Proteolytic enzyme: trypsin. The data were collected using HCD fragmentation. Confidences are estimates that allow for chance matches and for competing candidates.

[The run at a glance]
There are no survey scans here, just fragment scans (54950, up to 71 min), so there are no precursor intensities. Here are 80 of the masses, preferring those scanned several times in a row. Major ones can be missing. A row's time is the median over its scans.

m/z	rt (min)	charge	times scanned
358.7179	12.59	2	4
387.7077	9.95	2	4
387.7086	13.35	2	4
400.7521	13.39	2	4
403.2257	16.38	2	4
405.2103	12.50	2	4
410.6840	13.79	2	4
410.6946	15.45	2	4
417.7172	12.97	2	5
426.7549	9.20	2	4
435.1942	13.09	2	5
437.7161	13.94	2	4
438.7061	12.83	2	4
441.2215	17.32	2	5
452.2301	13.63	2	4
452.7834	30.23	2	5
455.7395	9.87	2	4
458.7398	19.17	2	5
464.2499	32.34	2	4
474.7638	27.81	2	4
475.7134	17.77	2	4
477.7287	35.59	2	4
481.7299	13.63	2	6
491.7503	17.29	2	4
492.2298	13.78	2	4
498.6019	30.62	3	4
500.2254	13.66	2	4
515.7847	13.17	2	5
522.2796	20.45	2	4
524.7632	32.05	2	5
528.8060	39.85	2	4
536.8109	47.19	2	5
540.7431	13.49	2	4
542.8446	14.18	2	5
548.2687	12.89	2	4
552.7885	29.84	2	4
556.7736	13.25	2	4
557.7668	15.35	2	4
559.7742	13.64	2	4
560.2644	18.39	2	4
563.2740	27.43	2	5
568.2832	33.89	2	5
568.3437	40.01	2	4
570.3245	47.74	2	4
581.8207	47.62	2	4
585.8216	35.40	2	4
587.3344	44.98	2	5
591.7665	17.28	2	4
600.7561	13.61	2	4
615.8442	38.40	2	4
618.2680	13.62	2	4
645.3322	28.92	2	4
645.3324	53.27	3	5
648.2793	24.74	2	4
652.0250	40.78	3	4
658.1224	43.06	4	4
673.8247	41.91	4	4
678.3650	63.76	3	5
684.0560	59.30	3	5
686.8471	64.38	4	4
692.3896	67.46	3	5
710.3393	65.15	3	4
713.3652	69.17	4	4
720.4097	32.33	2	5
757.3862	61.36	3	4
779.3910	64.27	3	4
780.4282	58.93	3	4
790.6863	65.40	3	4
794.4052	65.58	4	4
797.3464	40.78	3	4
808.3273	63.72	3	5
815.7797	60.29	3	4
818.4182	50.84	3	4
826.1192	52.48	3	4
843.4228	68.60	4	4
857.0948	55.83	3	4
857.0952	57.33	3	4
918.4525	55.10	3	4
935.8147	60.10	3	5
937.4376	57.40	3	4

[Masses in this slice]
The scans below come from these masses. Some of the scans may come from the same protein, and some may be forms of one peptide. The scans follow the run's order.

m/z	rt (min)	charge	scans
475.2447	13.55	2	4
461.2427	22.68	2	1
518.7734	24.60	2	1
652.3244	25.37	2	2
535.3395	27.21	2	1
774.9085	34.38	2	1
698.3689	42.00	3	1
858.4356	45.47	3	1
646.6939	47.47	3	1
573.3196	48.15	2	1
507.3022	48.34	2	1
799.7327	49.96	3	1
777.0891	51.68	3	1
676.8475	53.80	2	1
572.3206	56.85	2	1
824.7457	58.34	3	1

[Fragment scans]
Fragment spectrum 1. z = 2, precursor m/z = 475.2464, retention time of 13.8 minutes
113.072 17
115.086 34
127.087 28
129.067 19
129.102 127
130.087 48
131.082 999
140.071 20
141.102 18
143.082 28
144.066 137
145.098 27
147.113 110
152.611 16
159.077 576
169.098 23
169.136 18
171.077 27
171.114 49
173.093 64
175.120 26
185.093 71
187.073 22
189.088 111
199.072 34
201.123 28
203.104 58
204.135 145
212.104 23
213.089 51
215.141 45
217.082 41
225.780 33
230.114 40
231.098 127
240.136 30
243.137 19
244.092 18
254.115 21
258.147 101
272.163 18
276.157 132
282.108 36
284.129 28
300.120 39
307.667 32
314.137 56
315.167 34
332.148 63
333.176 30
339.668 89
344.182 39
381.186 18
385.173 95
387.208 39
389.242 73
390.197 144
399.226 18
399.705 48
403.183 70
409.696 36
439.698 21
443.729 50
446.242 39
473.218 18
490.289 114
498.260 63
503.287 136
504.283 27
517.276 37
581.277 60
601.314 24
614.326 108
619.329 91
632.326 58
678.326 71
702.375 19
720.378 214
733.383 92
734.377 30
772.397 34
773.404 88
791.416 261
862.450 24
Best hit: SAATETIEK, almost certain
Explained peaks:
147.113 → y1
276.157 → y2
389.242 → y3
490.289 → y4
619.329 → y5
720.378 → y6
791.416 → y7
862.450 → y8
159.077 → b2
230.114 → b3
129.102 → y1-H2O
130.087 → y1-NH3
258.147 → y2-H2O
702.375 → y6-H2O
773.404 → y7-H2O
387.208 → y7-H2O(2+)
212.104 → b3-H2O
131.082 → a2
115.086 → internal-AA-CO
143.082 → internal-AA
145.098 → internal-AT-CO
173.093 → internal-AT
203.104 → internal-TE-CO
213.089 → internal-TE-H2O
215.141 → internal-TI
231.098 → internal-TE
243.137 → internal-IE
314.137 → internal-TET-H2O
332.148 → internal-TET
344.182 → internal-ETI
403.183 → internal-ATET

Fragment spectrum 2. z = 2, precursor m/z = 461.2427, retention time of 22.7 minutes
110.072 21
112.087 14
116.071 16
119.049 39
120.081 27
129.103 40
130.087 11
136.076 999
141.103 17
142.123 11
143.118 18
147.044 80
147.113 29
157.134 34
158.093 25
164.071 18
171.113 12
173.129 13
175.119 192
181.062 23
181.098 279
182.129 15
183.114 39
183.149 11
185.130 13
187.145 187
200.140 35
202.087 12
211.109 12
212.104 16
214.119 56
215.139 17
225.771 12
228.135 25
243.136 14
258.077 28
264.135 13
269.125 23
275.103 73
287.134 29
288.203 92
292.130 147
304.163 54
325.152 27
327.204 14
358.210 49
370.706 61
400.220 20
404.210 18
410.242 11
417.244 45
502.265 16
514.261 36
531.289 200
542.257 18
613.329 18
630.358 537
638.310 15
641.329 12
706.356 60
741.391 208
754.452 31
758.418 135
Best hit: YQVNIER, almost certain
Explained peaks:
175.119 → y1
304.163 → y2
417.244 → y3
531.289 → y4
630.358 → y5
758.418 → y6
292.130 → b2
158.093 → y1-NH3
287.134 → y2-NH3
400.220 → y3-NH3
514.261 → y4-NH3
613.329 → y5-NH3
741.391 → y6-NH3
370.706 → y6-H2O(2+)
275.103 → b2-NH3
264.135 → a2
200.140 → internal-QV-CO
214.119 → internal-VN
215.139 → internal-IE-CO
228.135 → internal-QV
243.136 → internal-IE
327.204 → internal-VNI
112.087 → imm R-NH3
136.076 → imm Y

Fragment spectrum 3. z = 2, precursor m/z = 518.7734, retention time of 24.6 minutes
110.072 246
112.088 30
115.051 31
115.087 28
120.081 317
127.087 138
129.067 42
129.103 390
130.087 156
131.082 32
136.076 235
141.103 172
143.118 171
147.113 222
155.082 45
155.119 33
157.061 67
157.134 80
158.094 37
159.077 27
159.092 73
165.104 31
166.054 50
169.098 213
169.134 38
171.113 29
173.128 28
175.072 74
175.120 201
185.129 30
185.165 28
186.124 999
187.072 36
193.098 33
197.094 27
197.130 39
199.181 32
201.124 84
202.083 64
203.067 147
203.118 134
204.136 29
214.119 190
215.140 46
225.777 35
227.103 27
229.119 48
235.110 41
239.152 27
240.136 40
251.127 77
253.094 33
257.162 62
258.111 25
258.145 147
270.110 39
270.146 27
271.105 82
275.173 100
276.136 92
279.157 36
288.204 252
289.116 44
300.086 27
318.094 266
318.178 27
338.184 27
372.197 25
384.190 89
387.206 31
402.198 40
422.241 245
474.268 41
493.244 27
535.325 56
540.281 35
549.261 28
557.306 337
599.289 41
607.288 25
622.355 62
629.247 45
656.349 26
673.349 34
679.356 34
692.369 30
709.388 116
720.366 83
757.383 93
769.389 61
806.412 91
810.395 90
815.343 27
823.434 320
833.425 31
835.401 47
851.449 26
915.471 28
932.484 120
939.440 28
Best hit: NVNSSIFQK, almost certain
Explained peaks:
147.113 → y1
275.173 → y2
422.241 → y3
535.325 → y4
622.355 → y5
709.388 → y6
823.434 → y7
214.119 → b2
129.103 → y1-H2O
130.087 → y1-NH3
257.162 → y2-H2O
258.145 → y2-NH3
692.369 → y6-NH3
806.412 → y7-NH3
197.094 → b2-NH3
186.124 → a2
271.105 → internal-NSS-H2O
289.116 → internal-NSS
402.198 → internal-NSSI
120.081 → imm F
Another precursor seems to contribute: SDDYPGDLR (2+), giving y1 175.120, b2 203.067, y2 288.204, b3 318.094, y5 557.306, y6 720.366, y7 835.401

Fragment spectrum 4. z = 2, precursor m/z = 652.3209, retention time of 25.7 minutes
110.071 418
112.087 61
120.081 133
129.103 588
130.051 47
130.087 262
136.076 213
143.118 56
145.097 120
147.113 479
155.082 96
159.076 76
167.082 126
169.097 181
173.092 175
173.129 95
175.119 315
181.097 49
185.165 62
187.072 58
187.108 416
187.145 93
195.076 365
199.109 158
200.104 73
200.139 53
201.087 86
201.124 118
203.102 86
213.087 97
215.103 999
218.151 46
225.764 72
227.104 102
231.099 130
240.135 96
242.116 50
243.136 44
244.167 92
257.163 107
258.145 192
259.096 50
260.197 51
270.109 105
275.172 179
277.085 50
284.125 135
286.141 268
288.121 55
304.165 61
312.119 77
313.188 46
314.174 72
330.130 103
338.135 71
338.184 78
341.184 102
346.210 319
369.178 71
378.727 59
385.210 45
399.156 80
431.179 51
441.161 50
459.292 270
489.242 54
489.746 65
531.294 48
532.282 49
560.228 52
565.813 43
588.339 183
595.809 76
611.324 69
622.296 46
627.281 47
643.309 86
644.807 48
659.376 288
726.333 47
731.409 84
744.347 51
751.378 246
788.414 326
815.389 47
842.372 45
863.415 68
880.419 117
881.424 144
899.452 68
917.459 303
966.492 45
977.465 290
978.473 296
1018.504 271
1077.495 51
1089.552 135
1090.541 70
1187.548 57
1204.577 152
Best hit: VDATEEAELAQK, almost certain
Explained peaks:
147.113 → y1
275.172 → y2
346.210 → y3
459.292 → y4
588.339 → y5
659.376 → y6
788.414 → y7
917.459 → y8
1018.504 → y9
1089.552 → y10
1204.577 → y11
215.103 → b2
286.141 → b3
129.103 → y1-H2O
130.087 → y1-NH3
257.163 → y2-H2O
899.452 → y8-H2O
1187.548 → y11-NH3
369.178 → b4-H2O
187.108 → a2
258.145 → a3
643.309 → p-H2O(2+)
270.109 → internal-DAT-H2O
288.121 → internal-DAT
312.119 → internal-EEA-H2O
313.188 → internal-LAQ
314.174 → internal-AEL
330.130 → internal-EEA
385.210 → internal-AELA
431.179 → internal-ATEE

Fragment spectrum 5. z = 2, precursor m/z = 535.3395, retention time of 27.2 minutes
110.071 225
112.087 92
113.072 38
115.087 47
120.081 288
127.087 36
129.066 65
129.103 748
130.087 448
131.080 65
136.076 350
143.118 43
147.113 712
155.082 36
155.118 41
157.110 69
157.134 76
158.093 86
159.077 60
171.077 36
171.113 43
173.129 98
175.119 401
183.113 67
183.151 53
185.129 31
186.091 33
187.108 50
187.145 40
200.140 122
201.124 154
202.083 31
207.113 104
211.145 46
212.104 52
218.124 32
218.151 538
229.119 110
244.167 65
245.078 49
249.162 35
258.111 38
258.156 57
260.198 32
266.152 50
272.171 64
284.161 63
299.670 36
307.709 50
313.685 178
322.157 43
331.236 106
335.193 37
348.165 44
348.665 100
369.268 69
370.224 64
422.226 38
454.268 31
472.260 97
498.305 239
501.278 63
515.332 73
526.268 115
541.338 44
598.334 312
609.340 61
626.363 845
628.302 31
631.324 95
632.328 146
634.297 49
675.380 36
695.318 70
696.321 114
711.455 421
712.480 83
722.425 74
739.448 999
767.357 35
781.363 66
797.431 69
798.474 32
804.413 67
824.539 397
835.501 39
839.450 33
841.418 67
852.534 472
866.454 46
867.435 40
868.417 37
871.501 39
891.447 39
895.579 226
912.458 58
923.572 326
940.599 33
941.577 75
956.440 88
Best hit: RIVEQLLAK, almost certain
Explained peaks:
147.113 → y1
218.151 → y2
331.236 → y3
498.305 → b4
626.363 → b5
313.685 → b5(2+)
739.448 → b6
370.224 → b6(2+)
852.534 → b7
923.572 → b8
129.103 → y1-H2O
130.087 → y1-NH3
200.140 → y2-H2O
201.124 → y2-NH3
609.340 → b5-NH3
722.425 → b6-NH3
835.501 → b7-NH3
711.455 → a6
824.539 → a7
895.579 → a8
157.134 → internal-LA-CO
185.129 → internal-LA
229.119 → internal-VE
258.111 → internal-EQ
112.087 → imm R-NH3

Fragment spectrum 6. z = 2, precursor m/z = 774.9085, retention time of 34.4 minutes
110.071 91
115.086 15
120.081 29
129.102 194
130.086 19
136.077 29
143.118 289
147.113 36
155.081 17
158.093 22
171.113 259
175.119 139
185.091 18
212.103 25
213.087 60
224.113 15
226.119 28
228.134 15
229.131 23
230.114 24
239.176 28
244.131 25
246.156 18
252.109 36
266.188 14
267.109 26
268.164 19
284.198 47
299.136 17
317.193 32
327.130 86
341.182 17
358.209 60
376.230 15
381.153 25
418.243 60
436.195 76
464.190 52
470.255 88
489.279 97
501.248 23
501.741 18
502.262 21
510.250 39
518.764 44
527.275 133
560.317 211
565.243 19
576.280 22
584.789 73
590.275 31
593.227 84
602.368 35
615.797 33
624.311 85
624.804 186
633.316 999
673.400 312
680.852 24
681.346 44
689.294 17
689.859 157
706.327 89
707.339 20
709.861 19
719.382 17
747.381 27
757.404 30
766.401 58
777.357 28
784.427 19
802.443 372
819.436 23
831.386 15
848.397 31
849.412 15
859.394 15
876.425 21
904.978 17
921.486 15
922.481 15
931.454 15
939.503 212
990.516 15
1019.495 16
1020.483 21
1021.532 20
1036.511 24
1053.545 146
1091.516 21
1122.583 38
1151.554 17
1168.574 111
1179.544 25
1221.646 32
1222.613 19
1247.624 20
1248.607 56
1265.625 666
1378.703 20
Best hit: GLLPDNHELAATAAR, almost certain
Explained peaks:
175.119 → y1
246.156 → y2
317.193 → y3
418.243 → y4
489.279 → y5
560.317 → y6
673.400 → y7
802.443 → y8
939.503 → y9
470.255 → y9(2+)
1053.545 → y10
527.275 → y10(2+)
1168.574 → y11
584.789 → y11(2+)
1265.625 → y12
633.316 → y12(2+)
1378.703 → y13
689.859 → y13(2+)
171.113 → b2
284.198 → b3
747.381 → b7
876.425 → b8
158.093 → y1-NH3
229.131 → y2-NH3
784.427 → y8-H2O
921.486 → y9-H2O
922.481 → y9-NH3
1036.511 → y10-NH3
518.764 → y10-NH3(2+)
1151.554 → y11-NH3
576.280 → y11-NH3(2+)
1247.624 → y12-H2O
1248.607 → y12-NH3
624.311 → y12-H2O(2+)
624.804 → y12-NH3(2+)
680.852 → y13-H2O(2+)
681.346 → y13-NH3(2+)
266.188 → b3-H2O
859.394 → b8-NH3
143.118 → a2
719.382 → a7
766.401 → p-NH3(2+)
185.091 → internal-PD-CO
213.087 → internal-PD
224.113 → internal-NH-CO
226.119 → internal-AAT-H2O
244.131 → internal-AAT
252.109 → internal-NH
267.109 → internal-HE
327.130 → internal-PDN
381.153 → internal-NHE
464.190 → internal-PDNH
110.071 → imm H
Another precursor seems to contribute: SVTDKPTMIKVTTTIGFGSPNK (3+), giving y1 147.113, y3 358.209, y5 502.262, y8 819.436, y10 1021.532, y11 1122.583, y12 1221.646

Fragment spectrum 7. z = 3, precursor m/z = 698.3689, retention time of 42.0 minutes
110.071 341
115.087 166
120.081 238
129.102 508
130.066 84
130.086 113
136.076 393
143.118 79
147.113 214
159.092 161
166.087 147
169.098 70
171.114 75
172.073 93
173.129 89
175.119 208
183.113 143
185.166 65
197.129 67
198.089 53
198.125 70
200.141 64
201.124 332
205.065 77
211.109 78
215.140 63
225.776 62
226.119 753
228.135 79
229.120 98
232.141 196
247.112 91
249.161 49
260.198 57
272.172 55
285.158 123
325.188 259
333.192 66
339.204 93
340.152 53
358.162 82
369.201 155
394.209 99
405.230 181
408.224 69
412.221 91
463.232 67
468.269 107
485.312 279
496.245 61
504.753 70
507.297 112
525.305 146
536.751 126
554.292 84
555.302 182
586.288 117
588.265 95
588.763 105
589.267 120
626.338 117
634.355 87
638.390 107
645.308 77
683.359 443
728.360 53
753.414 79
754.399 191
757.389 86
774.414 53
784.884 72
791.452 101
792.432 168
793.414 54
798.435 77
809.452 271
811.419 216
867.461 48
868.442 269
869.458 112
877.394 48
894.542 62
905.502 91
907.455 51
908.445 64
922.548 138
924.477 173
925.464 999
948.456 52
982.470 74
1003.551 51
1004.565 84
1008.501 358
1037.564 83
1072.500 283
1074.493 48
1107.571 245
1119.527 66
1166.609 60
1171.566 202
Best hit: PQVSILNGIVM[Oxidation]GGGAGASVHGR, almost certain
Explained peaks:
175.119 → y1
232.141 → y2
369.201 → y3
468.269 → y4
555.302 → y5
626.338 → y6
683.359 → y7
754.399 → y8
811.419 → y9
868.442 → y10
925.464 → y11
463.232 → y11(2+)
1072.500 → y12
536.751 → y12(2+)
1171.566 → y13
586.288 → y13(2+)
728.360 → y16(2+)
226.119 → b2
325.188 → b3
412.221 → b4
525.305 → b5
638.390 → b6
809.452 → b8
922.548 → b9
793.414 → y9-H2O
907.455 → y11-H2O
908.445 → y11-NH3
1008.501 → y12-CH4SO
504.753 → y12-CH4SO(2+)
1107.571 → y13-CH4SO
554.292 → y13-CH4SO(2+)
394.209 → b4-H2O
507.297 → b5-H2O
791.452 → b8-H2O
792.432 → b8-NH3
198.125 → a2
894.542 → a9
143.118 → internal-GI-CO
171.114 → internal-GI
172.073 → internal-NG
173.129 → internal-SI-CO
183.113 → internal-SI-H2O
200.141 → internal-QV-CO
201.124 → internal-SI
205.065 → internal-M[Oxidation]G
228.135 → internal-QV
247.112 → internal-VM[Oxidation]
285.158 → internal-LNG
110.071 → imm H

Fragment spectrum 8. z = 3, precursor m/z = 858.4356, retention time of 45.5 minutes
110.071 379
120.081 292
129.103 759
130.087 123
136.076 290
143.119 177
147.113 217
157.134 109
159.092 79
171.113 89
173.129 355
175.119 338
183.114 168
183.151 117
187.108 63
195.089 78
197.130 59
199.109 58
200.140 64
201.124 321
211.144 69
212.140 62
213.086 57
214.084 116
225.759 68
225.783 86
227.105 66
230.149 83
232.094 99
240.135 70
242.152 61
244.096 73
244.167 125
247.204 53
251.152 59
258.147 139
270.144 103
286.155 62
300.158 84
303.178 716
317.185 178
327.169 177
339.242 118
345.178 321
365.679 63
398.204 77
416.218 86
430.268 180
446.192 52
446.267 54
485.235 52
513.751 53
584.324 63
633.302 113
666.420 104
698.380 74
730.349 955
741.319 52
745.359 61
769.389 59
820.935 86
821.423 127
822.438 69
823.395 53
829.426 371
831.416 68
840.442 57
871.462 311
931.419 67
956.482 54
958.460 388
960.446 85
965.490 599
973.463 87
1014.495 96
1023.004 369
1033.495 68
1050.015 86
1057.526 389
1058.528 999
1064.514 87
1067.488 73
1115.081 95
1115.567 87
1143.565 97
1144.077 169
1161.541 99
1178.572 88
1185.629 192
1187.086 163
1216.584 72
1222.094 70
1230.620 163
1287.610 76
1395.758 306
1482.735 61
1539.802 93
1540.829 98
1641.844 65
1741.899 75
Best hit: ISSGIADGMTTGSPIKVEVPNTDQR, almost certain
Explained peaks:
175.119 → y1
303.178 → y2
633.302 → y5
730.349 → y6
365.679 → y6(2+)
829.426 → y7
958.460 → y8
1057.526 → y9
1185.629 → y10
1395.758 → y12
698.380 → y12(2+)
1539.802 → y14
820.935 → y15(2+)
1741.899 → y16
871.462 → y16(2+)
965.490 → y18(2+)
1023.004 → y19(2+)
1058.528 → y20(2+)
1115.081 → y21(2+)
1143.565 → y22(2+)
1187.086 → y23(2+)
1230.620 → y24(2+)
201.124 → b2
345.178 → b4
286.155 → y2-NH3
956.482 → y18-H2O(2+)
1014.495 → y19-NH3(2+)
1050.015 → y20-NH3(2+)
1178.572 → y23-NH3(2+)
1222.094 → y24-NH3(2+)
183.114 → b2-H2O
270.144 → b3-H2O
327.169 → b4-H2O
173.129 → a2
317.185 → a4
143.119 → internal-GI-CO
171.113 → internal-GI
183.151 → internal-PI-CO
197.130 → internal-VP
211.144 → internal-PI
214.084 → internal-SSG-H2O
232.094 → internal-SSG
240.135 → internal-SGI-H2O
242.152 → internal-GIA
258.147 → internal-SGI
300.158 → internal-IAD
339.242 → internal-PIK
666.420 → internal-PIKVEV
1144.077 → y22(2+) M+1

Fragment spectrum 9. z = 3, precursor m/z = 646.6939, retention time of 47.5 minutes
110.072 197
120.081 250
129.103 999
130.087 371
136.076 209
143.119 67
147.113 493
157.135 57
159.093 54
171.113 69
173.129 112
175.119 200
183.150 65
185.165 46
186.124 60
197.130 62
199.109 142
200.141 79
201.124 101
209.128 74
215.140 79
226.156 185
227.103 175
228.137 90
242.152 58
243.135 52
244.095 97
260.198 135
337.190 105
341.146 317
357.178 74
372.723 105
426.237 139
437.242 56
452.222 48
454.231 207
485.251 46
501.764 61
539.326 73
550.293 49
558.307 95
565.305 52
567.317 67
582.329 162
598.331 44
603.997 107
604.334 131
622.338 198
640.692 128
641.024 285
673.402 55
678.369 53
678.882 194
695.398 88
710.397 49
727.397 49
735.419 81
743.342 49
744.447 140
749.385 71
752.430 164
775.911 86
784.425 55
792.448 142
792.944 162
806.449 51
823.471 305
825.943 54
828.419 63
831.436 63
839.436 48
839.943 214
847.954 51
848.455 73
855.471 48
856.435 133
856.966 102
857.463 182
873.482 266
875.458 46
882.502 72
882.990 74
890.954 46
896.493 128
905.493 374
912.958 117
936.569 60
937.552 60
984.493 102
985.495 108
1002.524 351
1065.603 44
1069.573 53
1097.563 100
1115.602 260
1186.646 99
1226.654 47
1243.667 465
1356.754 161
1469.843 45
Best hit: KPENLLGALEEAREQLK, almost certain
Explained peaks:
147.113 → y1
260.198 → y2
673.402 → y5
372.723 → y6(2+)
873.482 → y7
437.242 → y7(2+)
1002.524 → y8
501.764 → y8(2+)
1115.602 → y9
558.307 → y9(2+)
1186.646 → y10
1243.667 → y11
622.338 → y11(2+)
1356.754 → y12
678.882 → y12(2+)
1469.843 → y13
735.419 → y13(2+)
792.448 → y14(2+)
856.966 → y15(2+)
905.493 → y16(2+)
603.997 → y16(3+)
226.156 → b2
582.329 → b5
752.430 → b7
823.471 → b8
1065.603 → b10
775.911 → b14(2+)
839.943 → b15(2+)
896.493 → b16(2+)
129.103 → y1-H2O
130.087 → y1-NH3
855.471 → y7-H2O
985.495 → y8-NH3
1226.654 → y11-NH3
847.954 → y15-H2O(2+)
848.455 → y15-NH3(2+)
209.128 → b2-NH3
337.190 → b3-H2O
565.305 → b5-NH3
806.449 → b8-NH3
831.436 → b15-NH3(2+)
640.692 → p-H2O(3+)
641.024 → p-NH3(3+)
143.119 → internal-LG-CO
171.113 → internal-LG
199.109 → internal-PE-CO
200.141 → internal-NL-CO
215.140 → internal-LE-CO
227.103 → internal-PE
228.137 → internal-NL
242.152 → internal-QL
243.135 → internal-LE
244.095 → internal-EN
341.146 → internal-PEN
357.178 → internal-ENL
454.231 → internal-PENL
485.251 → internal-AREQ
567.317 → internal-PENLL
604.334 → y16(3+) M+1
792.944 → y14(2+) M+1
857.463 → y15(2+) M+1

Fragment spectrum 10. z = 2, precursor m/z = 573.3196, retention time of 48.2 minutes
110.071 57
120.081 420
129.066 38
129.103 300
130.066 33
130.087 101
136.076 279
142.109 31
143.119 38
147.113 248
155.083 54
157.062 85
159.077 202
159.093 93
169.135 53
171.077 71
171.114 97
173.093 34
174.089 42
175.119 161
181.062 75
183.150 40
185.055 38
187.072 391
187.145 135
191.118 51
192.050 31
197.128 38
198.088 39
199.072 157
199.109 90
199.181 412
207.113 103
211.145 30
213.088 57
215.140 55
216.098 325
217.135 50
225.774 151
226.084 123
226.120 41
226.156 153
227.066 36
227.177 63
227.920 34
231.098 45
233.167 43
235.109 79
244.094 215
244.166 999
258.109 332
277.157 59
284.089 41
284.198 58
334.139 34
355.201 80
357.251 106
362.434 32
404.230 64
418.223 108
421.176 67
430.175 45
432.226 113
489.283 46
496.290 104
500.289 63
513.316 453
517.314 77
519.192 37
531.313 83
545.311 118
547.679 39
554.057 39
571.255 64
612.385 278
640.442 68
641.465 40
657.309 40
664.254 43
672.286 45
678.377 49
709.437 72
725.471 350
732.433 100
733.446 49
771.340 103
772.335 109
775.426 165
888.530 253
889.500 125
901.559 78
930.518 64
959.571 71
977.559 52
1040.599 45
Best hit: DAAYLVPQLR, almost certain
Explained peaks:
175.119 → y1
513.316 → y4
612.385 → y5
725.471 → y6
888.530 → y7
959.571 → y8
187.072 → b2
258.109 → b3
421.176 → b4
496.290 → y4-NH3
159.077 → a2
136.076 → imm Y

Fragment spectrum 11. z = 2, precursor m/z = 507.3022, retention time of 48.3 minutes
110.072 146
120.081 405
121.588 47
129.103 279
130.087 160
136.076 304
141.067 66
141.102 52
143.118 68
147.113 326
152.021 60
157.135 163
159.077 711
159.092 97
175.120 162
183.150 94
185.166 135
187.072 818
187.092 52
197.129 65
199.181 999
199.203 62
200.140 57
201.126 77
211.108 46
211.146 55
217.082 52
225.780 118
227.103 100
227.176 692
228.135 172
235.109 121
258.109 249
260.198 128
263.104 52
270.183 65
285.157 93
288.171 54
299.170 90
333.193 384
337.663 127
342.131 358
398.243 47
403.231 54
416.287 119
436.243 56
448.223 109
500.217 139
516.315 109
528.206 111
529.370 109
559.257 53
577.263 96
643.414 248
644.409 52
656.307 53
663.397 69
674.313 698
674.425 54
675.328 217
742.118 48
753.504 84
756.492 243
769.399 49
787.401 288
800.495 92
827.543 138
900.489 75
Best hit: DAALNLGVLK, almost certain
Explained peaks:
147.113 → y1
260.198 → y2
416.287 → y4
529.370 → y5
643.414 → y6
756.492 → y7
827.543 → y8
187.072 → b2
258.109 → b3
129.103 → y1-H2O
130.087 → y1-NH3
159.077 → a2
270.183 → internal-LGV
285.157 → internal-NLG
299.170 → internal-ALN
398.243 → internal-LNLG
Another precursor seems to contribute: LLLPEDWK (2+), giving b2 227.176, y2 333.193, y3 448.223, y4 577.263, y5 674.313, y6 787.401, y7 900.489

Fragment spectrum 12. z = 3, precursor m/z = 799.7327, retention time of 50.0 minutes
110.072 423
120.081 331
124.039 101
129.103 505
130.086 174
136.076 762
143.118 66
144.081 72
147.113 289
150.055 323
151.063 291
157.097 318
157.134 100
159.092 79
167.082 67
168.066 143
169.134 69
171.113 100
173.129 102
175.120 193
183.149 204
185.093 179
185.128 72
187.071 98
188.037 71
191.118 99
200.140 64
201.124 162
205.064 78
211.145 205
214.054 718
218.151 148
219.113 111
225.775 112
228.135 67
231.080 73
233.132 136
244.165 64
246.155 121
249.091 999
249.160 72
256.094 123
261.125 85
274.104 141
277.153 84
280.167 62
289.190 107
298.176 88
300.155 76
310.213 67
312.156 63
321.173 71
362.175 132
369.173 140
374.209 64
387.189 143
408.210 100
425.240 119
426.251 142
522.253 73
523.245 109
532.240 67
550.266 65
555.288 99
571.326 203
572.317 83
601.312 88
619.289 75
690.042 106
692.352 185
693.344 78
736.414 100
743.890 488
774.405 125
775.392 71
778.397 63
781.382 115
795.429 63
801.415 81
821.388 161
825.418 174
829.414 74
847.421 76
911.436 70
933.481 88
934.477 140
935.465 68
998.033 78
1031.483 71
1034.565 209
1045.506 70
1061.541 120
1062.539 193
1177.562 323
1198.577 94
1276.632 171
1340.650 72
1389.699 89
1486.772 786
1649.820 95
Best hit: TM[Oxidation]LGESLYPLVDQLEHEHAAK, almost certain
Explained peaks:
147.113 → y1
218.151 → y2
289.190 → y3
426.251 → y4
555.288 → y5
692.352 → y6
821.388 → y7
934.477 → y8
1062.539 → y9
1177.562 → y10
1276.632 → y11
1389.699 → y12
1486.772 → y13
743.890 → y13(2+)
1649.820 → y14
825.418 → y14(2+)
249.091 → b2
362.175 → b3
911.436 → b8
129.103 → y1-H2O
130.086 → y1-NH3
200.140 → y2-H2O
201.124 → y2-NH3
1045.506 → y9-NH3
185.093 → b2-CH4SO
231.080 → b2-H2O
298.176 → b3-CH4SO
847.421 → b8-CH4SO
778.397 → p-CH4SO(3+)
143.118 → internal-LG-CO
171.113 → internal-LG
183.149 → internal-PL-CO
187.071 → internal-GE
211.145 → internal-PL
249.160 → internal-LY-CO
256.094 → internal-GES-H2O
261.125 → internal-YP
274.104 → internal-GES
277.153 → internal-LY
300.155 → internal-LGE
310.213 → internal-PLV
374.209 → internal-LYP
387.189 → internal-LGES
425.240 → internal-PLVD
110.072 → imm H
136.076 → imm Y

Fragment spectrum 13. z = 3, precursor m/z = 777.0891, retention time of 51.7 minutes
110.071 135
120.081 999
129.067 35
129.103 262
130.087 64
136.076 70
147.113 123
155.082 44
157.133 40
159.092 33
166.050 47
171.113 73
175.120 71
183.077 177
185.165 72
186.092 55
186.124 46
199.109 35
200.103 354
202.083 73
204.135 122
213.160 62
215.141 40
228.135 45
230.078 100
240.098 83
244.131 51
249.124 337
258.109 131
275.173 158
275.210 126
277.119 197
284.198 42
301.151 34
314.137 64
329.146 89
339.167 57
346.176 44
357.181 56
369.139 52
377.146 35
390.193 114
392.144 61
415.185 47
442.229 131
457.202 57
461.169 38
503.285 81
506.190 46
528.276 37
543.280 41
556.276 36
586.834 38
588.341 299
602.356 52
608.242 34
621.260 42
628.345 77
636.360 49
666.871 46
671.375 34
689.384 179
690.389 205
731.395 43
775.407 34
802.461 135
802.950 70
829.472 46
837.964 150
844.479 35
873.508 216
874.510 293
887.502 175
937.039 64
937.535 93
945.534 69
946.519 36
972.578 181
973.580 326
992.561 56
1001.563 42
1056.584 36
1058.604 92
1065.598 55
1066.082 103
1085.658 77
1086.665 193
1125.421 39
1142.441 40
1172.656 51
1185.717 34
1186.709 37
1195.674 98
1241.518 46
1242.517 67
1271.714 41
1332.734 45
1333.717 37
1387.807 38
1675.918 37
Best hit: AQEQVVAGTLHHLTLEVIDAGK, almost certain
Explained peaks:
147.113 → y1
204.135 → y2
275.173 → y3
390.193 → y4
503.285 → y5
602.356 → y6
731.395 → y7
844.479 → y8
945.534 → y9
1058.604 → y10
1195.674 → y11
1332.734 → y12
666.871 → y12(2+)
837.964 → y16(2+)
887.502 → y17(2+)
937.039 → y18(2+)
1065.598 → y20(2+)
200.103 → b2
329.146 → b3
457.202 → b4
556.276 → b5
129.103 → y1-H2O
130.087 → y1-NH3
186.124 → y2-H2O
992.561 → y19-NH3(2+)
1056.584 → y20-H2O(2+)
183.077 → b2-NH3
301.151 → a3
528.276 → a5
228.135 → internal-VAG
339.167 → internal-EQV-H2O
357.181 → internal-EQV
110.071 → imm H
937.535 → y18(2+) M+1
Another precursor seems to contribute: FEDNFDATSNVIVAITPTDKK (3+), giving y2 275.210, b2 277.119, b3 392.144, b4 506.190, y5 588.341, y6 689.384, y8 873.508, y9 972.578, y10 1085.658

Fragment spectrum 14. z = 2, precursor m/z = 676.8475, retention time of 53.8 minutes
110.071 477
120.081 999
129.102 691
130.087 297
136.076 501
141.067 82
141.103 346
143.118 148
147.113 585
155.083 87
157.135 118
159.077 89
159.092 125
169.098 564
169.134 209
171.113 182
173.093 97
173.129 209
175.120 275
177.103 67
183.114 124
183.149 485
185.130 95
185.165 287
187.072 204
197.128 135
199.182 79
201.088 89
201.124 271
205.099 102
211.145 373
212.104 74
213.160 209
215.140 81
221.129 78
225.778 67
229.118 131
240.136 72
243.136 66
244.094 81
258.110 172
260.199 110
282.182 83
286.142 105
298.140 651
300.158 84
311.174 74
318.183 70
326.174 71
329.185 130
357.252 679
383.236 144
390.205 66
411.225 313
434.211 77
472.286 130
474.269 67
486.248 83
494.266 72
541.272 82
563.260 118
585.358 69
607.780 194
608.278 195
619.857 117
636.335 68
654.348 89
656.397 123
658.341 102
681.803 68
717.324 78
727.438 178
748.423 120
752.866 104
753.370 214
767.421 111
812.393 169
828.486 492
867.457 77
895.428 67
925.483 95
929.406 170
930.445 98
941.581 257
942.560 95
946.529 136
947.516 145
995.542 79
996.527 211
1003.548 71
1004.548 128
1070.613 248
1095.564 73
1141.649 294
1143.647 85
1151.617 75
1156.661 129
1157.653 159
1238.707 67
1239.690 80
Best hit: AN[Deamidated]AVALGNYLMSK, more likely than not
Explained peaks:
147.113 → y1
812.393 → y7
925.483 → y8
996.527 → y9
187.072 → b2
258.110 → b3
129.102 → y1-H2O
130.087 → y1-NH3
159.077 → a2
136.076 → imm Y

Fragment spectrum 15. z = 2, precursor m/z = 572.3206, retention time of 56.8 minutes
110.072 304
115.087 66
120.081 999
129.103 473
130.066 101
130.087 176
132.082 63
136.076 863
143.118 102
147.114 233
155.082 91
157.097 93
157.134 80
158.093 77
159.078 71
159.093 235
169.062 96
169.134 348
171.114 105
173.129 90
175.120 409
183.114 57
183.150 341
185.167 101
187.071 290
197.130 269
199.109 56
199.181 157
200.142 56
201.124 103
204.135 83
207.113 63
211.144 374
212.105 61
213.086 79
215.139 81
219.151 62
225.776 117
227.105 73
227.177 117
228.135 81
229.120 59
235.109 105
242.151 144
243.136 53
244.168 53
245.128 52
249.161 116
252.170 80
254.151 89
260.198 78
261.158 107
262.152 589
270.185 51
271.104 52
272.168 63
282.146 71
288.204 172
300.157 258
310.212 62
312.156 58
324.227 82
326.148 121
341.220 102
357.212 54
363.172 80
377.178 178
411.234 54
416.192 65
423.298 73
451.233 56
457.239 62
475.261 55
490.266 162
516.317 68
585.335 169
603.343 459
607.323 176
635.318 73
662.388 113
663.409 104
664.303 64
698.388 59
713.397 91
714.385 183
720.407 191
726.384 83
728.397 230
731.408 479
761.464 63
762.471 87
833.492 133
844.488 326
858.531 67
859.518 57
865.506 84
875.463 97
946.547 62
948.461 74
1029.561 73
Best hit: EGLLQLLDSR, almost certain
Explained peaks:
175.120 → y1
262.152 → y2
377.178 → y3
490.266 → y4
603.343 → y5
731.408 → y6
844.488 → y7
187.071 → b2
300.157 → b3
158.093 → y1-NH3
245.128 → y2-NH3
585.335 → y5-H2O
713.397 → y6-H2O
714.385 → y6-NH3
169.062 → b2-H2O
282.146 → b3-H2O
159.078 → a2
Another precursor seems to contribute: VGLFPDVLER (2+), giving b2 157.097, b3 270.185, y4 516.317, b7 728.397, y7 875.463

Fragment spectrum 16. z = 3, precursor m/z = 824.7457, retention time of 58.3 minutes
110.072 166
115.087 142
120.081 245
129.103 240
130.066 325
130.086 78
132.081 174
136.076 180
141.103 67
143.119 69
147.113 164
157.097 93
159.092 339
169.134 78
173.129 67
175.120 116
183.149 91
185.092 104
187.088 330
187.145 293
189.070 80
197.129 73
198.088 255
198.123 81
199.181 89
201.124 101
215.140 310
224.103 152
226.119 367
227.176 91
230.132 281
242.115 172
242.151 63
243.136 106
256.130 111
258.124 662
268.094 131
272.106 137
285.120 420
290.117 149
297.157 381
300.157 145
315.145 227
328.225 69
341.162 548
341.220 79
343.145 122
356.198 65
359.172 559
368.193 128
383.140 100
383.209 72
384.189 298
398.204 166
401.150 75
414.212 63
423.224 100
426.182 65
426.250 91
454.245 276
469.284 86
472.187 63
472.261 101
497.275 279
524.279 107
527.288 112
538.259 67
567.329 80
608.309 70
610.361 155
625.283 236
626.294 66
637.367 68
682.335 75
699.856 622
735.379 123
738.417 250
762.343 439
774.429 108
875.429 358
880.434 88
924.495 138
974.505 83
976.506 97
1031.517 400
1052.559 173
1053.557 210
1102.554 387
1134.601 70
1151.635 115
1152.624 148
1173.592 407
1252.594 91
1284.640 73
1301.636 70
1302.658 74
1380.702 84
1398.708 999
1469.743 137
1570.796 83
Best hit: AWTILEGMTAPQAAGVIHSDFEK, almost certain
Explained peaks:
147.113 → y1
423.224 → y3
538.259 → y4
625.283 → y5
762.343 → y6
875.429 → y7
974.505 → y8
1031.517 → y9
1102.554 → y10
1173.592 → y11
1398.708 → y13
699.856 → y13(2+)
1469.743 → y14
735.379 → y14(2+)
1570.796 → y15
258.124 → b2
359.172 → b3
472.261 → b4
129.103 → y1-H2O
130.086 → y1-NH3
130.066 → y2-NH3(2+)
1284.640 → y12-NH3
1380.702 → y13-H2O
341.162 → b3-H2O
454.245 → b4-H2O
567.329 → b5-H2O
230.132 → a2
157.097 → internal-GV
187.145 → internal-TI-CO
189.070 → internal-GM
197.129 → internal-TI-H2O
198.123 → internal-PQ-CO
199.181 → internal-IL-CO
215.140 → internal-TI
226.119 → internal-PQ
227.176 → internal-IL
243.136 → internal-LE
272.106 → internal-GMT-H2O
290.117 → internal-GMT
297.157 → internal-APQ
300.157 → internal-LEG
328.225 → internal-TIL
341.220 → internal-AGVI
368.193 → internal-APQA
398.204 → internal-TAPQ
110.072 → imm H
120.081 → imm F
159.092 → imm W

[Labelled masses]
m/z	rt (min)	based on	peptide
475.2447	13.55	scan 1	SAATETIEK
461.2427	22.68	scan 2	YQVNIER
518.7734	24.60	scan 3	NVNSSIFQK
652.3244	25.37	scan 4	VDATEEAELAQK
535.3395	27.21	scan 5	RIVEQLLAK
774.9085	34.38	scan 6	GLLPDNHELAATAAR
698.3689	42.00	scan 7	PQVSILNGIVM[Oxidation]GGGAGASVHGR
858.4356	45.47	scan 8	ISSGIADGMTTGSPIKVEVPNTDQR
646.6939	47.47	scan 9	KPENLLGALEEAREQLK
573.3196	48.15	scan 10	DAAYLVPQLR
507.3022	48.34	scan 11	DAALNLGVLK
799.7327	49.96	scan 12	TM[Oxidation]LGESLYPLVDQLEHEHAAK
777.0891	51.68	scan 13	AQEQVVAGTLHHLTLEVIDAGK
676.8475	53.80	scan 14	AN[Deamidated]AVALGNYLMSK (uncertain)
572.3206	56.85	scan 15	EGLLQLLDSR
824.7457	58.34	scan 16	AWTILEGMTAPQAAGVIHSDFEK